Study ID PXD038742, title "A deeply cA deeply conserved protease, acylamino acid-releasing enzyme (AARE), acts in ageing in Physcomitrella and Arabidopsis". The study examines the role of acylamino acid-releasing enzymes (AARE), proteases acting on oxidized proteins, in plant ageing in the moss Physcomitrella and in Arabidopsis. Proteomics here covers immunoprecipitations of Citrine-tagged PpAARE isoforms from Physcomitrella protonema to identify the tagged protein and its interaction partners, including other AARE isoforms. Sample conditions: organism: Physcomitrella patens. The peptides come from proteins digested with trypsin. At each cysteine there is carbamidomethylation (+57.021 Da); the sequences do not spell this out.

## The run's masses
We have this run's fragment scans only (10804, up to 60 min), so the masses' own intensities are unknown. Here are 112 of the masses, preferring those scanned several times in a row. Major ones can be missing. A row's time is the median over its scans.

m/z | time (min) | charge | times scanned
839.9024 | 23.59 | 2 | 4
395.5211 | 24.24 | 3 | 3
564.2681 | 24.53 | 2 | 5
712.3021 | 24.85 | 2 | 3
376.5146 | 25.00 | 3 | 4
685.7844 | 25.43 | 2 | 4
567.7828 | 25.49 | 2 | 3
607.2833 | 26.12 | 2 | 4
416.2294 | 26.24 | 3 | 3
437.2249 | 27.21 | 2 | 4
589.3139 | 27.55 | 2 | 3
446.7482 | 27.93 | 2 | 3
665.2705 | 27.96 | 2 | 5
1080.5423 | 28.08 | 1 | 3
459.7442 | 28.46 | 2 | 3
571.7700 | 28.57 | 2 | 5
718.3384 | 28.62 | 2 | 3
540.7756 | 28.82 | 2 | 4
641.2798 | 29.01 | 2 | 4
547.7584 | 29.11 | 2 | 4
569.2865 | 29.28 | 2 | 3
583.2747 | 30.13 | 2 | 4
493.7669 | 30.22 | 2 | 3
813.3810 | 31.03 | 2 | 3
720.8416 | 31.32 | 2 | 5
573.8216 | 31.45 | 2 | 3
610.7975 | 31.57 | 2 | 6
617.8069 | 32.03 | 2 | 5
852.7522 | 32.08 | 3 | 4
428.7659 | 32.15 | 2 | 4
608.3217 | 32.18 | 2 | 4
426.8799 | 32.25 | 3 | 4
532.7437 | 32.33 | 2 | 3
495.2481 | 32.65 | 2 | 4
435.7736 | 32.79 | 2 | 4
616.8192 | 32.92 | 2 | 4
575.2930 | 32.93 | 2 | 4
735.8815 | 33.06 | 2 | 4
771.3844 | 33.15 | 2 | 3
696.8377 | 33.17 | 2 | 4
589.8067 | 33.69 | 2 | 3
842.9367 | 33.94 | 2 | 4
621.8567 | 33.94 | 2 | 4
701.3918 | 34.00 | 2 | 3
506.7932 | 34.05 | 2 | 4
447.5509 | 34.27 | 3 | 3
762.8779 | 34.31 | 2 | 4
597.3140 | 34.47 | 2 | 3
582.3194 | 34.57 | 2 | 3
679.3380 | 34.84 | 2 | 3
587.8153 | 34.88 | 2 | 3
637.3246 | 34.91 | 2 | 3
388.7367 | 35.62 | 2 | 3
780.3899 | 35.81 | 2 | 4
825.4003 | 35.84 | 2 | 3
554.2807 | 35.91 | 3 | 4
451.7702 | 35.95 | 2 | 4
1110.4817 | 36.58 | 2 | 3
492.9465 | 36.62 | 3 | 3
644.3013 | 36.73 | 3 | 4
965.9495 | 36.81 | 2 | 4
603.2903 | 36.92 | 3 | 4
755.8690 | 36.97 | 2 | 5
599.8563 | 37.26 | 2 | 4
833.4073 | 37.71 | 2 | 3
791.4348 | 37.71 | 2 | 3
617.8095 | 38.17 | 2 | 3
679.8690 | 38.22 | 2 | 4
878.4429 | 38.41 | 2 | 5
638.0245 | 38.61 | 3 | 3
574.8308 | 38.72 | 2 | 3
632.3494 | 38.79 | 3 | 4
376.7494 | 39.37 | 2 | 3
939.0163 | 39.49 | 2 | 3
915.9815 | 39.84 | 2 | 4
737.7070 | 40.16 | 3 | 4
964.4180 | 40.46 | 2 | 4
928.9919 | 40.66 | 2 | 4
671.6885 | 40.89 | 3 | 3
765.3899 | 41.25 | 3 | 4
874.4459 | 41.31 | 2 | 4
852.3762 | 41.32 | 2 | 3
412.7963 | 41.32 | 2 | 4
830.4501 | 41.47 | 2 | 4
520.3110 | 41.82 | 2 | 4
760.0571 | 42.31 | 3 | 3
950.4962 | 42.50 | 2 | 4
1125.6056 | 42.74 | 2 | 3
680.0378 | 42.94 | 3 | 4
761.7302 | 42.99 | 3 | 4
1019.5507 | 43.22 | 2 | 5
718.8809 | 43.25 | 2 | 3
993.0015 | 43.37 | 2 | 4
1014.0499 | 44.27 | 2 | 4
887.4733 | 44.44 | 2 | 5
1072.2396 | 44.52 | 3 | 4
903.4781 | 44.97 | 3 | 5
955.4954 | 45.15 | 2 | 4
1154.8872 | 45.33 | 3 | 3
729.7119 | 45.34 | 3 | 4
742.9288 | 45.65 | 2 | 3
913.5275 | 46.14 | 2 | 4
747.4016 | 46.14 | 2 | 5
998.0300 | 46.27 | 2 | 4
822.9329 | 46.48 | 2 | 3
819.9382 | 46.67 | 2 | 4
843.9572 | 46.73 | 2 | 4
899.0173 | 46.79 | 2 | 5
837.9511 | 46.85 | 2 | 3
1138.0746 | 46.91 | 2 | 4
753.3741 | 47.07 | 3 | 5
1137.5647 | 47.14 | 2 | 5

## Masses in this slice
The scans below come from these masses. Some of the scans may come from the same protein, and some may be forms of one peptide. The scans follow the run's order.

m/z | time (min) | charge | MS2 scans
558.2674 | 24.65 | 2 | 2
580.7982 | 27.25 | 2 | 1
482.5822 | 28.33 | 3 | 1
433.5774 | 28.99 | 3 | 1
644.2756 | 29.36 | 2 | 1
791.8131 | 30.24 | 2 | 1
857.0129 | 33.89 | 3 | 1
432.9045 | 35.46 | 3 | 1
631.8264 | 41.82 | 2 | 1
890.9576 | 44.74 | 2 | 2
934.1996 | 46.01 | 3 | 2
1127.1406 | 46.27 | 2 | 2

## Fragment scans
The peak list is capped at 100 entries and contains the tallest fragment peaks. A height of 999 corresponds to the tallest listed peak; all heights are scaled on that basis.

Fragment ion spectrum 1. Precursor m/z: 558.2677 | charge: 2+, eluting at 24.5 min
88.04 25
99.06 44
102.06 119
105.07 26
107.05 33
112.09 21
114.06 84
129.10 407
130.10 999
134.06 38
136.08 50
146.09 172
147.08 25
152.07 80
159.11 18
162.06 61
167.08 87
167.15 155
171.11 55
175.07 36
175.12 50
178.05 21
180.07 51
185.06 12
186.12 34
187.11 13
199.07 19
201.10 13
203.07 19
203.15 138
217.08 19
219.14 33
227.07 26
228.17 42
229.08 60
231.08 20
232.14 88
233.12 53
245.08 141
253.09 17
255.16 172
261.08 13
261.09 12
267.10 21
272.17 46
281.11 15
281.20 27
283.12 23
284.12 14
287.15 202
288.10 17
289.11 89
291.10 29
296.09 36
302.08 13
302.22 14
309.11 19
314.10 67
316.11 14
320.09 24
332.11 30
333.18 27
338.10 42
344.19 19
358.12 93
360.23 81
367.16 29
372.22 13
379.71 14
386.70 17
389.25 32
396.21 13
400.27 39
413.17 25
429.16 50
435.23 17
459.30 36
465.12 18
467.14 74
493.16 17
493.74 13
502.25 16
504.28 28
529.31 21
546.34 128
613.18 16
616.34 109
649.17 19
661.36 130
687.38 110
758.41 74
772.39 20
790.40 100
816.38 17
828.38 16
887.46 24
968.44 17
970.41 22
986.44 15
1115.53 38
Peaks accounted for: imm E = 102.06 | y6+ = 687.38 | y5+ = 616.34 | b3+ = 358.12 | b1+ = 114.06 | y7+ = 758.41 | b2+ = 229.08 | b4+ = 429.16 | y1+ = 175.12 | y2+ = 272.17 | y3+ = 400.27 | precursor+ = 1115.53 | imm D = 88.04 | y8+ = 887.46 | imm R-NH3 = 112.09 | y4+ = 529.31 | y6++ = 344.19 | y8-H2O++ = 435.23 | y7++ = 379.71
Likeliest peptide: (+42.01)-ADEAASEKPR (prob. 0.90)

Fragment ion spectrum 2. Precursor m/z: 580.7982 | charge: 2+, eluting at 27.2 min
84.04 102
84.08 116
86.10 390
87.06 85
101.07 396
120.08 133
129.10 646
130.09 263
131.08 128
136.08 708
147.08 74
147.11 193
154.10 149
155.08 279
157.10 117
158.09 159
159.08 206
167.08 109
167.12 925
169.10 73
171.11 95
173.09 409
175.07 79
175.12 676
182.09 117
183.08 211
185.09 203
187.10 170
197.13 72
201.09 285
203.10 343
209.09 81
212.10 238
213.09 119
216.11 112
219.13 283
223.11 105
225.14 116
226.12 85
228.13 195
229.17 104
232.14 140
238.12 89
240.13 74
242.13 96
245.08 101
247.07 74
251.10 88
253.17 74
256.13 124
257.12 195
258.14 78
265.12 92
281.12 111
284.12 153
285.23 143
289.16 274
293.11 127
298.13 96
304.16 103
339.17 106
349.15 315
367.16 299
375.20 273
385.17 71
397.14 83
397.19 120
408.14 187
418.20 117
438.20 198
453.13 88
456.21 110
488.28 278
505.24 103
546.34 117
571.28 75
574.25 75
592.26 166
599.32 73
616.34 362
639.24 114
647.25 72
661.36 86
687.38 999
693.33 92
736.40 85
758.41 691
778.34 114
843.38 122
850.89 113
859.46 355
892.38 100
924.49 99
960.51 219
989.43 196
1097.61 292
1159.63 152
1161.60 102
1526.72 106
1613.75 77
Peaks accounted for: y6+ = 687.38 | y7+ = 758.41 | y1+ = 175.12 | a2+ = 173.09 | imm Q = 101.07 | imm L/I = 86.10 | y5+ = 616.34 | y8+ = 859.46 | b2+ = 201.09 | y4+ = 488.28 | y3+ = 375.20 | y9+ = 960.51 | b2-H2O+ = 183.08 | y1-NH3+ = 158.09 | b3-H2O+ = 284.12 | b5-H2O+ = 456.21 | y2+ = 304.16 | imm E-H2O = 84.04 | y5-NH3+ = 599.32 | b4-H2O+ = 385.17
Likeliest peptide: EATTAAQIAER (prob. 0.99)

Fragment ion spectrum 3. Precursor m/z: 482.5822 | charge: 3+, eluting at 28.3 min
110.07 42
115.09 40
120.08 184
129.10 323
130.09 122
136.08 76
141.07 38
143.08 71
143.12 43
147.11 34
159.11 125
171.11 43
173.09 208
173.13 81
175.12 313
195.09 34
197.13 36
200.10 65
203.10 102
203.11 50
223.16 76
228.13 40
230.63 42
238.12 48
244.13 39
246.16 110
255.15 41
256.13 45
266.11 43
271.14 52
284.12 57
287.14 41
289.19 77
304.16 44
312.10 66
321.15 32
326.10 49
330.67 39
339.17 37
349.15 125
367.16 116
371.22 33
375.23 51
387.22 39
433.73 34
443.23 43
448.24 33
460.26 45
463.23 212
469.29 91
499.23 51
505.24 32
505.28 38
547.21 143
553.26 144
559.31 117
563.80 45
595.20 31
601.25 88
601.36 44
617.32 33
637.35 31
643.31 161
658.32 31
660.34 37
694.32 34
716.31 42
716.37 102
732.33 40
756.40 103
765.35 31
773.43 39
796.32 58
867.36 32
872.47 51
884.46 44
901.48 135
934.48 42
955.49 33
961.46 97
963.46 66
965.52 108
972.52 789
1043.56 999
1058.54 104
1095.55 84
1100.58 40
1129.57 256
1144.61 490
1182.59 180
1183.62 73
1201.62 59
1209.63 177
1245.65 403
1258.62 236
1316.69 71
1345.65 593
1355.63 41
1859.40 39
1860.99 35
Compared with scan 2, the neutral mass is about 285.14 Da heavier. Shared peaks include scan 2's y1+ and y2+. Shifted by that mass: scan 2's y3+ to 660.34 (y5+ here), y4+ to 773.43 (y6+ here), y5+ to 901.48 (y7+ here), y6+ to 972.52 (y8+ here), y7+ to 1043.56 (y9+ here).
Peaks accounted for: y9+ = 1043.56 | y8+ = 972.52 | y10+ = 1144.61 | y11+ = 1245.65 | y1+ = 175.12 | a2+ = 173.09 | y5-NH3+ = 643.31 | y7+ = 901.48 | y6-NH3+ = 756.40 | y12+ = 1316.69 | b3-H2O+ = 284.12 | int AAQ = 271.14 | y3+ = 460.26 | y10-H2O++ = 563.80 | y2+ = 304.16 | y7-NH3+ = 884.46 | y3-NH3+ = 443.23 | y3++ = 230.63 | y6++ = 387.22 | y6+ = 773.43 | int TAA = 244.13 | y5++ = 330.67 | y5+ = 660.34 | y8-NH3+ = 955.49
Likeliest peptide: EATTAAQIAERER (prob. 0.99)

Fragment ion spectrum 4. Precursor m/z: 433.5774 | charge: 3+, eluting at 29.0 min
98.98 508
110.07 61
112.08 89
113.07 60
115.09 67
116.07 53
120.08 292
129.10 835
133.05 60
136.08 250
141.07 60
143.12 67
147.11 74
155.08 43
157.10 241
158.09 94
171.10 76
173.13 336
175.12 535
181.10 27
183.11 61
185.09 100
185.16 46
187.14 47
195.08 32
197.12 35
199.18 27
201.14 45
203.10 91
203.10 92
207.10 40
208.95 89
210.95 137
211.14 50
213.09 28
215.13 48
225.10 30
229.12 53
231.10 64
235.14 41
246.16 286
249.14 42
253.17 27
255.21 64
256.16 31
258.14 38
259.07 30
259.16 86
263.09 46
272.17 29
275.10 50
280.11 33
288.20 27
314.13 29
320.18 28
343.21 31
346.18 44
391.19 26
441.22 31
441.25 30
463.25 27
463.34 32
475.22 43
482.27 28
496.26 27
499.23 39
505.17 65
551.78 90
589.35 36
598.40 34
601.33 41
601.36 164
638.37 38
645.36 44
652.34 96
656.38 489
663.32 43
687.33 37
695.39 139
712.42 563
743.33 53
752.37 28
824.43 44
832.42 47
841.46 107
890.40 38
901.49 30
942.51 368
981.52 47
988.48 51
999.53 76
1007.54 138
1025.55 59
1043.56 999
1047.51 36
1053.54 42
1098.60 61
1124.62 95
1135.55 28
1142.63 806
Peaks accounted for: y9+ = 1043.56 | a2+ = 129.10 | y10+ = 1142.63 | y6+ = 712.42 | y1+ = 175.12 | y8+ = 942.51 | b2+ = 157.10 | y6-NH3+ = 695.39 | y7+ = 841.46 | int TT-H2O = 185.09 | y1-NH3+ = 158.09 | int TT = 203.10 | int TE = 231.10 | y9-H2O+ = 1025.55 | y7-NH3+ = 824.43 | int GP = 155.08 | y5-NH3+ = 638.37 | b3+ = 256.16 | int TE-H2O = 213.09 | y8-NH3++ = 463.25
Likeliest peptide: GVVTTEGPNLRR (prob. 0.99)

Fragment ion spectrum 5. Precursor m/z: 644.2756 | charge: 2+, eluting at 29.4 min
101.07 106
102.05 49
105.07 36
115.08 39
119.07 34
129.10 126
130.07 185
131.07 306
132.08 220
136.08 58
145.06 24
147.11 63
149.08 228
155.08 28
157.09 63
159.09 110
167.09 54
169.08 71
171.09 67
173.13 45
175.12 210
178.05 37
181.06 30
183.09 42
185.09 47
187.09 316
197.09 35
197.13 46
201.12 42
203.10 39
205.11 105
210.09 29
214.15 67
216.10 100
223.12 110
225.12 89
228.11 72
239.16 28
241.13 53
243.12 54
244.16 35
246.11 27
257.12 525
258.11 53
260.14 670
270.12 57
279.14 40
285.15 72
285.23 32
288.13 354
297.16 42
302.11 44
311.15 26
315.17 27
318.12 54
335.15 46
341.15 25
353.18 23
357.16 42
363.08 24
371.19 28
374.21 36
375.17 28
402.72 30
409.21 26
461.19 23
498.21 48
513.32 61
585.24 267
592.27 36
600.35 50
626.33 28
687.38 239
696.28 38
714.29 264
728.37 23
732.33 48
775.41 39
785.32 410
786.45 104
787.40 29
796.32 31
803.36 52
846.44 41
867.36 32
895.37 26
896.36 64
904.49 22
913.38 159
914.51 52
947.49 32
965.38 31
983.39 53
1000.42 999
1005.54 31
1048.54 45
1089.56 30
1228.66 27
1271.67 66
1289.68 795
Peaks accounted for: y8+ = 1000.42 | a2+ = 260.14 | y6+ = 785.32 | b2+ = 288.13 | y4+ = 585.24 | y5+ = 714.29 | y1+ = 175.12 | y7+ = 913.38 | imm W = 159.09 | y7-NH3+ = 896.36 | imm Y = 136.08 | b2-H2O+ = 270.12 | y2-NH3+ = 318.12 | y8-NH3+ = 983.39 | imm E = 102.05 | y3+ = 498.21 | y2+ = 335.15 | b3-H2O+ = 357.16 | y5-H2O+ = 696.28 | b3+ = 375.17 | y7-H2O+ = 895.37
Likeliest peptide: TWSQAESYCR (prob. 0.99)

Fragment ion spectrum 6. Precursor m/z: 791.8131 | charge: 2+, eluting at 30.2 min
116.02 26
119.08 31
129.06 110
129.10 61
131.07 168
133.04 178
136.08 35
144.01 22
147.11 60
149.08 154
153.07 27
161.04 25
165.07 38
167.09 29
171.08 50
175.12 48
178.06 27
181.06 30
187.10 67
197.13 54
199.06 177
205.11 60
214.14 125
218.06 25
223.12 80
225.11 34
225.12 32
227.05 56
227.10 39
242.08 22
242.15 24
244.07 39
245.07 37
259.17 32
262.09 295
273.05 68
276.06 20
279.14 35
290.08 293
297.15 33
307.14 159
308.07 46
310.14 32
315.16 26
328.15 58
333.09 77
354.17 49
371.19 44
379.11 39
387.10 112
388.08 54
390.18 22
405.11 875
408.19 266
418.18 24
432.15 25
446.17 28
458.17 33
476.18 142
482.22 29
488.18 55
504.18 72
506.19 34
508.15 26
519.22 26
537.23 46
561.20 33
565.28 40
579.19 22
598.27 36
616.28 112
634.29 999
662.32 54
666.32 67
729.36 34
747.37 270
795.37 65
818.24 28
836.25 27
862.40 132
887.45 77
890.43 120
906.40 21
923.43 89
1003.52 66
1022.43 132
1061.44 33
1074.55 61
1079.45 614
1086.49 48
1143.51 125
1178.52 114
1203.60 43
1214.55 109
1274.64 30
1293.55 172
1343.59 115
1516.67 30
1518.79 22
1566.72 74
Peaks accounted for: y5+ = 634.29 | b3+ = 405.11 | y9+ = 1079.45 | a2+ = 262.09 | b2+ = 290.08 | y6+ = 747.37 | y3+ = 408.19 | a1+ = 133.04 | y11+ = 1293.55 | y2+ = 307.14 | a4+ = 476.18 | y7+ = 862.40 | y8+ = 1022.43 | y10+ = 1178.52 | b3-H2O+ = 387.10 | y5-H2O+ = 616.28 | int GCD = 333.09 | b4+ = 504.18 | y1-H2O+ = 129.10 | y1+ = 147.11 | int PET = 328.15 | int PETC = 488.18 | y4+ = 537.23 | int PE = 227.10 | y6-H2O+ = 729.36 | y9-H2O+ = 1061.44 | b5+ = 561.20 | int PET-H2O = 310.14 | int GCDL = 446.17 | b7-H2O+ = 818.24 | b7+ = 836.25 | y4-H2O+ = 519.22 | int GC = 218.06 | int DVGC = 432.15 | y3-H2O+ = 390.18 | int CD = 276.06
Likeliest peptide: CEDVGCDLPETCK (prob. 0.99)
Further peaks fit a co-eluting peptide: M(+15.99)CAEAIVEGSANGTR, 2+, precursor 791.35. Ions: y1+ = 175.12 | b2+ = 308.07 | b3+ = 379.11 | b4+ = 508.15 | b5+ = 579.19 | y7+ = 662.32 | y9+ = 890.43 | y10+ = 1003.52 | y11+ = 1074.55 | y12+ = 1203.60 | y13+ = 1274.64

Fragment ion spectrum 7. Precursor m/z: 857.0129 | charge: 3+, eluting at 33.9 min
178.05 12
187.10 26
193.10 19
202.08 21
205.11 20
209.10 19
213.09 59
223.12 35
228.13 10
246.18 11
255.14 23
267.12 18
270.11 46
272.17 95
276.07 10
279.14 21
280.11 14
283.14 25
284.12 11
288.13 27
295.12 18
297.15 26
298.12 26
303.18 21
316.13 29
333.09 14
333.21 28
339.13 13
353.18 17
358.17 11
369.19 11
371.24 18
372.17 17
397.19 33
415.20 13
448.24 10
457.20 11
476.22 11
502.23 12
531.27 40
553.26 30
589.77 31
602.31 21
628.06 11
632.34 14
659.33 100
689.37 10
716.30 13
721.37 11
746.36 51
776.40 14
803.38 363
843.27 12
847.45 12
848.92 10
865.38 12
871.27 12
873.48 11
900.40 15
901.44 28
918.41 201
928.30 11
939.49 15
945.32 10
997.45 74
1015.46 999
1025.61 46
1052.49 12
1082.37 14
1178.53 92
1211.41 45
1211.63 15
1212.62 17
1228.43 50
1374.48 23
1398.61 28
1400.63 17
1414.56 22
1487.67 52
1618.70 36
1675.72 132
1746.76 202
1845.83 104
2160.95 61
Peaks accounted for: y10+ = 1015.46 | y8+ = 803.38 | y9+ = 918.41 | y6+ = 659.33 | y2+ = 272.17 | y11+ = 1178.53 | y10-H2O+ = 997.45 | int PD = 213.09 | y7+ = 746.36 | b12+ = 1228.43 | b12-NH3+ = 1211.41 | y4+ = 531.27 | y11++ = 589.77 | y13+ = 1398.61 | b3-H2O+ = 283.14 | y2-NH3+ = 255.14 | b13-NH3+ = 1374.48 | b2+ = 202.08 | y5+ = 602.31 | y3+ = 371.24 | y9-H2O+ = 900.40 | b10-H2O+ = 1082.37 | int GCD = 333.09 | b3-NH3+ = 284.12 | b4+ = 358.17 | int CD = 276.07
Likeliest peptide: NSVGYGCDCSAGYYPDGSGACVPR (prob. 0.99)

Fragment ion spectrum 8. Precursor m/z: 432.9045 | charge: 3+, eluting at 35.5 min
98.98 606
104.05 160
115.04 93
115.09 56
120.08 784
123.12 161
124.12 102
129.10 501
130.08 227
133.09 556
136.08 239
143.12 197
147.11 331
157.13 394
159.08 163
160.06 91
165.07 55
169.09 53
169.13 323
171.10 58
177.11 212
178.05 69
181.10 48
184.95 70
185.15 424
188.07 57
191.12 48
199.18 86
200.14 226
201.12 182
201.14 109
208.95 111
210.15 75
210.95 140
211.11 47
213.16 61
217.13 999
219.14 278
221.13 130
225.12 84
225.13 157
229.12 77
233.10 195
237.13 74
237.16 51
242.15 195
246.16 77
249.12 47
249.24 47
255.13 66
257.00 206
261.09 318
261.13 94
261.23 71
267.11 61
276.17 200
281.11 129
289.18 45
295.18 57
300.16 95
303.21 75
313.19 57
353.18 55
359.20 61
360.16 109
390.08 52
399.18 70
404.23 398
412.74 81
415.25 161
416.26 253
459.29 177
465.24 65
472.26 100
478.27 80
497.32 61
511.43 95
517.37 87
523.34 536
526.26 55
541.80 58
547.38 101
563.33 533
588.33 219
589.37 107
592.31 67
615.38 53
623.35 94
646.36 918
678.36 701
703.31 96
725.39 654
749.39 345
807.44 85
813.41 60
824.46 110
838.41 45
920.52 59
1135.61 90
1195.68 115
Peaks accounted for: y6+ = 725.39 | y1-H2O+ = 129.10 | y7-NH3++ = 404.23 | y1+ = 147.11 | y2-H2O+ = 200.14 | y5+ = 588.33 | y2-NH3+ = 201.12 | y4+ = 459.29 | imm M = 104.05 | y7+ = 824.46 | y7-NH3+ = 807.44 | y7++ = 412.74 | y10++ = 592.31 | b7+ = 838.41
Likeliest peptide: IMEVVHELQAK (prob. 0.90)

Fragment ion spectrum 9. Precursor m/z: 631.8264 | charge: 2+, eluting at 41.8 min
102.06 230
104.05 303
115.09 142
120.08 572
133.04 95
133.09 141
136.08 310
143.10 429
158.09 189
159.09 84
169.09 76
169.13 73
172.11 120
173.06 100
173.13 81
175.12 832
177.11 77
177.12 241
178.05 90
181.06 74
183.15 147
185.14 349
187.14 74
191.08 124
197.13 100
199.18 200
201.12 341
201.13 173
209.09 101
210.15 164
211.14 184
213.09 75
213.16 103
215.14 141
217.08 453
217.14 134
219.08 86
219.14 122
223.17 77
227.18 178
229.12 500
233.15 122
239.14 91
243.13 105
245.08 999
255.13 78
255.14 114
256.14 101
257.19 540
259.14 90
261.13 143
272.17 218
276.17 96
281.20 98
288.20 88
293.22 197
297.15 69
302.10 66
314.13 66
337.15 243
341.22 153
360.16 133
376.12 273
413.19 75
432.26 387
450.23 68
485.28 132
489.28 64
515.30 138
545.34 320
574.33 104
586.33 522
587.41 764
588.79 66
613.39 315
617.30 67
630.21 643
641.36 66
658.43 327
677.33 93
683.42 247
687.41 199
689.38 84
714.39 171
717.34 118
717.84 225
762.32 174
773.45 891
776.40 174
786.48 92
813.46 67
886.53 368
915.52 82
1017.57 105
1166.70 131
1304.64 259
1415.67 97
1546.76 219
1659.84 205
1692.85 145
Peaks accounted for: y1+ = 175.12 | imm M = 104.05 | imm E = 102.06 | y6+ = 687.41 | y1-NH3+ = 158.09 | a2+ = 191.08 | y5+ = 574.33 | y7+ = 786.48 | y2+ = 288.20 | b2+ = 219.08 | y8+ = 915.52
Likeliest peptide: SMEEVLTNALR (prob. 0.90)
Further peaks fit a co-eluting peptide: DEMIDIIGVTR, 2+, precursor 631.33. Ions: b2+ = 245.08 | y2+ = 276.17 | b3+ = 376.12 | y4+ = 432.26 | y5+ = 545.34 | y6+ = 658.43 | y7+ = 773.45 | y8+ = 886.53 | y9+ = 1017.57

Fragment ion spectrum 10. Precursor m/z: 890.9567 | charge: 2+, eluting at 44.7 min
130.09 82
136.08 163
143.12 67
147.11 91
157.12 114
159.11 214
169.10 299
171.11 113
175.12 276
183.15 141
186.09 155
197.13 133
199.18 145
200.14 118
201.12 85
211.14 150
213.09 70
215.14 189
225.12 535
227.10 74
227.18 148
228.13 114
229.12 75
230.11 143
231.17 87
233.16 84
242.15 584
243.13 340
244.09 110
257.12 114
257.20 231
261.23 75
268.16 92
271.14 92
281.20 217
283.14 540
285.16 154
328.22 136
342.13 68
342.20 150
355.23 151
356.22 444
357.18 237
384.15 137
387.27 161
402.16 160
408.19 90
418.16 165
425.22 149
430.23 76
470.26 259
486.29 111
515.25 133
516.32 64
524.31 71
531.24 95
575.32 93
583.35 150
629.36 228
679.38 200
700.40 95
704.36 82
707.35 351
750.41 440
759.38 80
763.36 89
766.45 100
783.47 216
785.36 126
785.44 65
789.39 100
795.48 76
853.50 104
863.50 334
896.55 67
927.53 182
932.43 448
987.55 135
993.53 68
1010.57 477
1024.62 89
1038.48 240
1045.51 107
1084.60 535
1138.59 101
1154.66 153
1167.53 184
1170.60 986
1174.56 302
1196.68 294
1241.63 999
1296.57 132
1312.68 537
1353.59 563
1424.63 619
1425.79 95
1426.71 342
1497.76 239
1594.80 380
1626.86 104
Peaks accounted for: y10+ = 1241.63 | y9+ = 1170.60 | int PAN = 283.14 | y11+ = 1312.68 | y8+ = 1010.57 | y6+ = 750.41 | y14+ = 1594.80 | y12+ = 1426.71 | y7+ = 863.50 | b2-H2O+ = 169.10 | y1+ = 175.12 | y13+ = 1497.76 | a2+ = 159.11 | y5+ = 679.38 | imm Y = 136.08 | y3+ = 387.27 | int ELV = 342.20 | int ANA = 257.12 | y14-NH3++ = 789.39 | int VPA = 268.16 | y8-NH3+ = 993.53 | y4+ = 516.32
Likeliest peptide: SVPANAACFLAYELVR (prob. 0.99)

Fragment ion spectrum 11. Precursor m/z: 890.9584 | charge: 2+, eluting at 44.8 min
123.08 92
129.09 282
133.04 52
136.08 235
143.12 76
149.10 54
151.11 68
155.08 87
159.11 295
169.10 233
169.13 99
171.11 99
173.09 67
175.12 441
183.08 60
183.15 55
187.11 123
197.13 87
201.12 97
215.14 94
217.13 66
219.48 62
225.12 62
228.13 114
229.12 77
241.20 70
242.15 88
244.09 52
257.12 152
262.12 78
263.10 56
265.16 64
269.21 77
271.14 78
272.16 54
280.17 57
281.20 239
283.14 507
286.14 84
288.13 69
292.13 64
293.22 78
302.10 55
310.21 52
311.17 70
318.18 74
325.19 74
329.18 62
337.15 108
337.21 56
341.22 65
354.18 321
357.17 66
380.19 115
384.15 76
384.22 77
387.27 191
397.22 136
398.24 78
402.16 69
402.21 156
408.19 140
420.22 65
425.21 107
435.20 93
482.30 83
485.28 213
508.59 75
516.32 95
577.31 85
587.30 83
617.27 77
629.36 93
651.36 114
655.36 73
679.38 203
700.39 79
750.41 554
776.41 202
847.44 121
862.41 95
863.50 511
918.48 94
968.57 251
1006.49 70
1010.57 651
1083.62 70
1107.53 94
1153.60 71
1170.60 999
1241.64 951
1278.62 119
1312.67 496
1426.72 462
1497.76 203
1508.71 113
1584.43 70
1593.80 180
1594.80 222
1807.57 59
The same precursor as scan 10 and at about the same time. Shared peaks include scan 10's y7+, y8+, y9+, y10+, y11+, y12+, y13+ and y14+.
Peaks accounted for: y9+ = 1170.60 | y10+ = 1241.64 | y8+ = 1010.57 | y6+ = 750.41 | y7+ = 863.50 | int PAN = 283.14 | y11+ = 1312.67 | y12+ = 1426.72 | y1+ = 175.12 | int PANA = 354.18 | imm Y = 136.08 | b2-H2O+ = 169.10 | y14+ = 1594.80 | y5+ = 679.38 | y13+ = 1497.76 | y3+ = 387.27 | int ANA = 257.12 | b2+ = 187.11 | y15++ = 847.44 | int PANAA = 425.21 | int VP-CO = 169.13 | y4+ = 516.32 | int VP = 197.13 | imm C(cam) = 133.04
Likeliest peptide: SVPANAACFLAYELVR (prob. 0.99)

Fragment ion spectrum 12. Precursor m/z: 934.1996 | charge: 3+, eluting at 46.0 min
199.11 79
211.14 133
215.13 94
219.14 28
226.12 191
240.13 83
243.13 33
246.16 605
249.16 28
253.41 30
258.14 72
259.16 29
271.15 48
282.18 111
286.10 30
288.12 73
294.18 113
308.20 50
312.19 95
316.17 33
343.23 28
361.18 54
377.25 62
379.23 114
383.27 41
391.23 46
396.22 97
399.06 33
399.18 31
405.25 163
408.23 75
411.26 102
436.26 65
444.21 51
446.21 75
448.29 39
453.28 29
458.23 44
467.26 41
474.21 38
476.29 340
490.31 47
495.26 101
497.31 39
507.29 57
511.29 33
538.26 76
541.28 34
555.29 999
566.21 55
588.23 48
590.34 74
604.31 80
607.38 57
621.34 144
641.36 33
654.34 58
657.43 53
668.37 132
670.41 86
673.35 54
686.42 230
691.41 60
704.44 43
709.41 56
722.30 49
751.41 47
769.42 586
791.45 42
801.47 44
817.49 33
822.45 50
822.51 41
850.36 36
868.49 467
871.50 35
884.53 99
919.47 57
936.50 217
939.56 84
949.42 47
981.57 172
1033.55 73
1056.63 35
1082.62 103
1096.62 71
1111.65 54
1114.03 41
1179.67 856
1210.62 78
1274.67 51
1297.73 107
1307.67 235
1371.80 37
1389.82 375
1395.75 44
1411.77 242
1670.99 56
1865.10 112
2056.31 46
Peaks accounted for: y5+ = 555.29 | y11+ = 1179.67 | y2+ = 246.16 | y7+ = 769.42 | y8+ = 868.49 | y13+ = 1389.82 | int PPPLA = 476.29 | b14+ = 1411.77 | b9+ = 936.50 | int PQ = 226.12 | y9+ = 981.57 | int PPPL = 405.25 | int PQPLAN = 621.34 | int PL = 211.14 | y6+ = 668.37 | int PPLA = 379.23 | int LPT-H2O = 294.18 | y18+ = 1865.10 | int PLA = 282.18 | y10+ = 1082.62 | int PTLV = 411.26 | y17++ = 884.53 | int PLAN = 396.22 | int LPT = 312.19 | int PT = 199.11 | b12-NH3+ = 1210.62 | y5-NH3+ = 538.26 | y11++ = 590.34 | b10+ = 1033.55 | int PQPL = 436.26 | b9-NH3+ = 919.47 | int PQPLA = 507.29 | y16+ = 1670.99 | y3+ = 361.18 | b8+ = 822.45 | int PPL = 308.20 | b7+ = 751.41 | y4+ = 458.23 | y13-H2O+ = 1371.80 | b5+ = 541.28 | b3+ = 316.17
Likeliest peptide: ALMPQPLANPPPLAPLPTLVTLPPDAR (prob. 0.99)

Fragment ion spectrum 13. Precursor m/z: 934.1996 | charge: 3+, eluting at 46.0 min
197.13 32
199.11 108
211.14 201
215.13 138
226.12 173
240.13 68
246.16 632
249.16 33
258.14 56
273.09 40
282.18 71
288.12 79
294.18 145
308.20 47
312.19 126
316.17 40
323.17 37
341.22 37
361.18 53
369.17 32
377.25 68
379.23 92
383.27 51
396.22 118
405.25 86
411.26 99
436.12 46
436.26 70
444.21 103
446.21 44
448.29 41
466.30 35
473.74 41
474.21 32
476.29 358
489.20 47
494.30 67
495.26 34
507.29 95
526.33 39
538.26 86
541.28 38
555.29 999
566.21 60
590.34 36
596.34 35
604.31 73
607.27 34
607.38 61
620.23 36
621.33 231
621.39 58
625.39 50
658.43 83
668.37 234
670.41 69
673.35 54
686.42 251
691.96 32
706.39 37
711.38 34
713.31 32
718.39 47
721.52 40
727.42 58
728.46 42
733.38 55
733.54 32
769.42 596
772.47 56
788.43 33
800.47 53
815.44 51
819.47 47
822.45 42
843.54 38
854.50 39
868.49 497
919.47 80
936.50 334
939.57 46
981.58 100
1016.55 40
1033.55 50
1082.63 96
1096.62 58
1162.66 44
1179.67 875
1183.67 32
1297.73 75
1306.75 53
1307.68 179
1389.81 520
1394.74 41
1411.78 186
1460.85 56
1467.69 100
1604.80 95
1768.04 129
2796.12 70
Same precursor as scan 12 and at about the same time. Recurring here: that scan's y6+, y7+, y8+, y9+, y10+, y11+, y11++ and y13+.
Peaks accounted for: y5+ = 555.29 | y11+ = 1179.67 | y2+ = 246.16 | y7+ = 769.42 | y13+ = 1389.81 | y8+ = 868.49 | int PPPLA = 476.29 | b9+ = 936.50 | y6+ = 668.37 | int PQPLAN = 621.33 | int PL = 211.14 | b14+ = 1411.78 | int PQ = 226.12 | int LPT-H2O = 294.18 | y17+ = 1768.04 | int LPT = 312.19 | int PLAN = 396.22 | int PT = 199.11 | y9+ = 981.58 | int PTLV = 411.26 | y10+ = 1082.63 | int PQPLA = 507.29 | int PPLA = 379.23 | int PPPL = 405.25 | y5-NH3+ = 538.26 | b9-NH3+ = 919.47 | int PLA = 282.18 | int PQPL = 436.26 | y14+ = 1460.85 | y3+ = 361.18 | b10+ = 1033.55 | int PTLVTL = 625.39 | int PPL = 308.20 | b8+ = 822.45 | b14-NH3+ = 1394.74 | b3+ = 316.17 | b5+ = 541.28 | int PQP = 323.17 | y11++ = 590.34
Likeliest peptide: ALMPQPLANPPPLAPLPTLVTLPPDAR (prob. 0.99)

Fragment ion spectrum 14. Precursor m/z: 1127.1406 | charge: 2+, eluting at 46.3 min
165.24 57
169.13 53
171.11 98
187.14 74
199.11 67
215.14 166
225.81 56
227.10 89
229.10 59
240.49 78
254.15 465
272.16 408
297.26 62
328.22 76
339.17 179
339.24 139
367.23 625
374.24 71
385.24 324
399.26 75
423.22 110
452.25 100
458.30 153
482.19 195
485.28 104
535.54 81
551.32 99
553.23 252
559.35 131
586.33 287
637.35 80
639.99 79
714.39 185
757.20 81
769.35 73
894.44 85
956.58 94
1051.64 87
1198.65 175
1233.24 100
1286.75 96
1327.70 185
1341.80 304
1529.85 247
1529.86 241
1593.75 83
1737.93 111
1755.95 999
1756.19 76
Peaks accounted for: y16+ = 1755.95 | b4-H2O+ = 367.23 | b3-H2O+ = 254.15 | b3+ = 272.16 | b4+ = 385.24 | y14+ = 1529.86 | int TL = 215.14 | y4+ = 458.30 | y5+ = 559.35 | y16-H2O+ = 1737.93 | b2+ = 171.11 | y9+ = 956.58 | int PE = 227.10 | int TLI = 328.22 | int TL-CO = 187.14 | int TP = 199.11
Likeliest peptide: AVTLIPEPFSIENGLLTPTLK (prob. 0.90)

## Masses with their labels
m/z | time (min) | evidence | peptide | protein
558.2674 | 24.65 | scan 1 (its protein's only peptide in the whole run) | (+42.01)-ADEAASEKPR | Cupin type-2 domain-containing protein (A0A7I4E2A3) (rests on one peptide)
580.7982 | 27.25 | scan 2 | EATTAAQIAER | Uncharacterized protein (A9SRQ5)
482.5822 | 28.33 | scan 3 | EATTAAQIAERER | Uncharacterized protein (A9SRQ5)
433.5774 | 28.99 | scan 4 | GVVTTEGPNLRR | ACT domain-containing protein (A0A2K1JCN7)
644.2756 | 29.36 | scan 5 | TWSQAESYCR | Cell wall hydroxyproline-rich glycoprotein (A0A2K1KM26)
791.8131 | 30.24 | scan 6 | CEDVGCDLPETCK | Cell wall hydroxyproline-rich glycoprotein (A0A2K1KM26)
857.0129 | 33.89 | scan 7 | NSVGYGCDCSAGYYPDGSGACVPR | Cell wall hydroxyproline-rich glycoprotein (A0A2K1KM26)
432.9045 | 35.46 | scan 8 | IMEVVHELQAK | Uncharacterized protein (A0A2K1IDW9)
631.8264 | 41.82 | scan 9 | SMEEVLTNALR | ACT domain-containing protein (A0A2K1JCN7)
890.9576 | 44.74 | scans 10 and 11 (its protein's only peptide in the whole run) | SVPANAACFLAYELVR | Mitochondrial carnitine/acylcarnitine carrier-like protein (A0A2K1IRF6) (rests on one peptide)
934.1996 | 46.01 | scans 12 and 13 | ALMPQPLANPPPLAPLPTLVTLPPDAR | Uncharacterized protein (A0A2K1IDW9)
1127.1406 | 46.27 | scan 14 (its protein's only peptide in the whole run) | AVTLIPEPFSIENGLLTPTLK | Long-chain-fatty-acid--CoA ligase (A9U0X8) (rests on one peptide)

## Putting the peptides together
- Scans 2 and 3: 2 peptides of Uncharacterized protein (PHYPA_023596, A9SRQ5, Physcomitrium patens). These scans cover residues 184-196 of its 338 residues.
- Scans 4 and 9: 2 peptides of ACT domain-containing protein (LOC112292706, A0A2K1JCN7, Physcomitrium patens). These scans cover residues 141-152 and 281-291 of its 304 residues.
- Scans 5, 6 and 7: 3 peptides of Cell wall hydroxyproline-rich glycoprotein (LOC112281197, A0A2K1KM26, Physcomitrium patens). These scans cover residues 460-469, 596-608 and 623-646 of its 648 residues.
- Scans 8, 12 and 13: 2 peptides of Uncharacterized protein (LOC112277571, A0A2K1IDW9, Physcomitrium patens). These scans cover residues 156-166 and 184-210 of its 443 residues.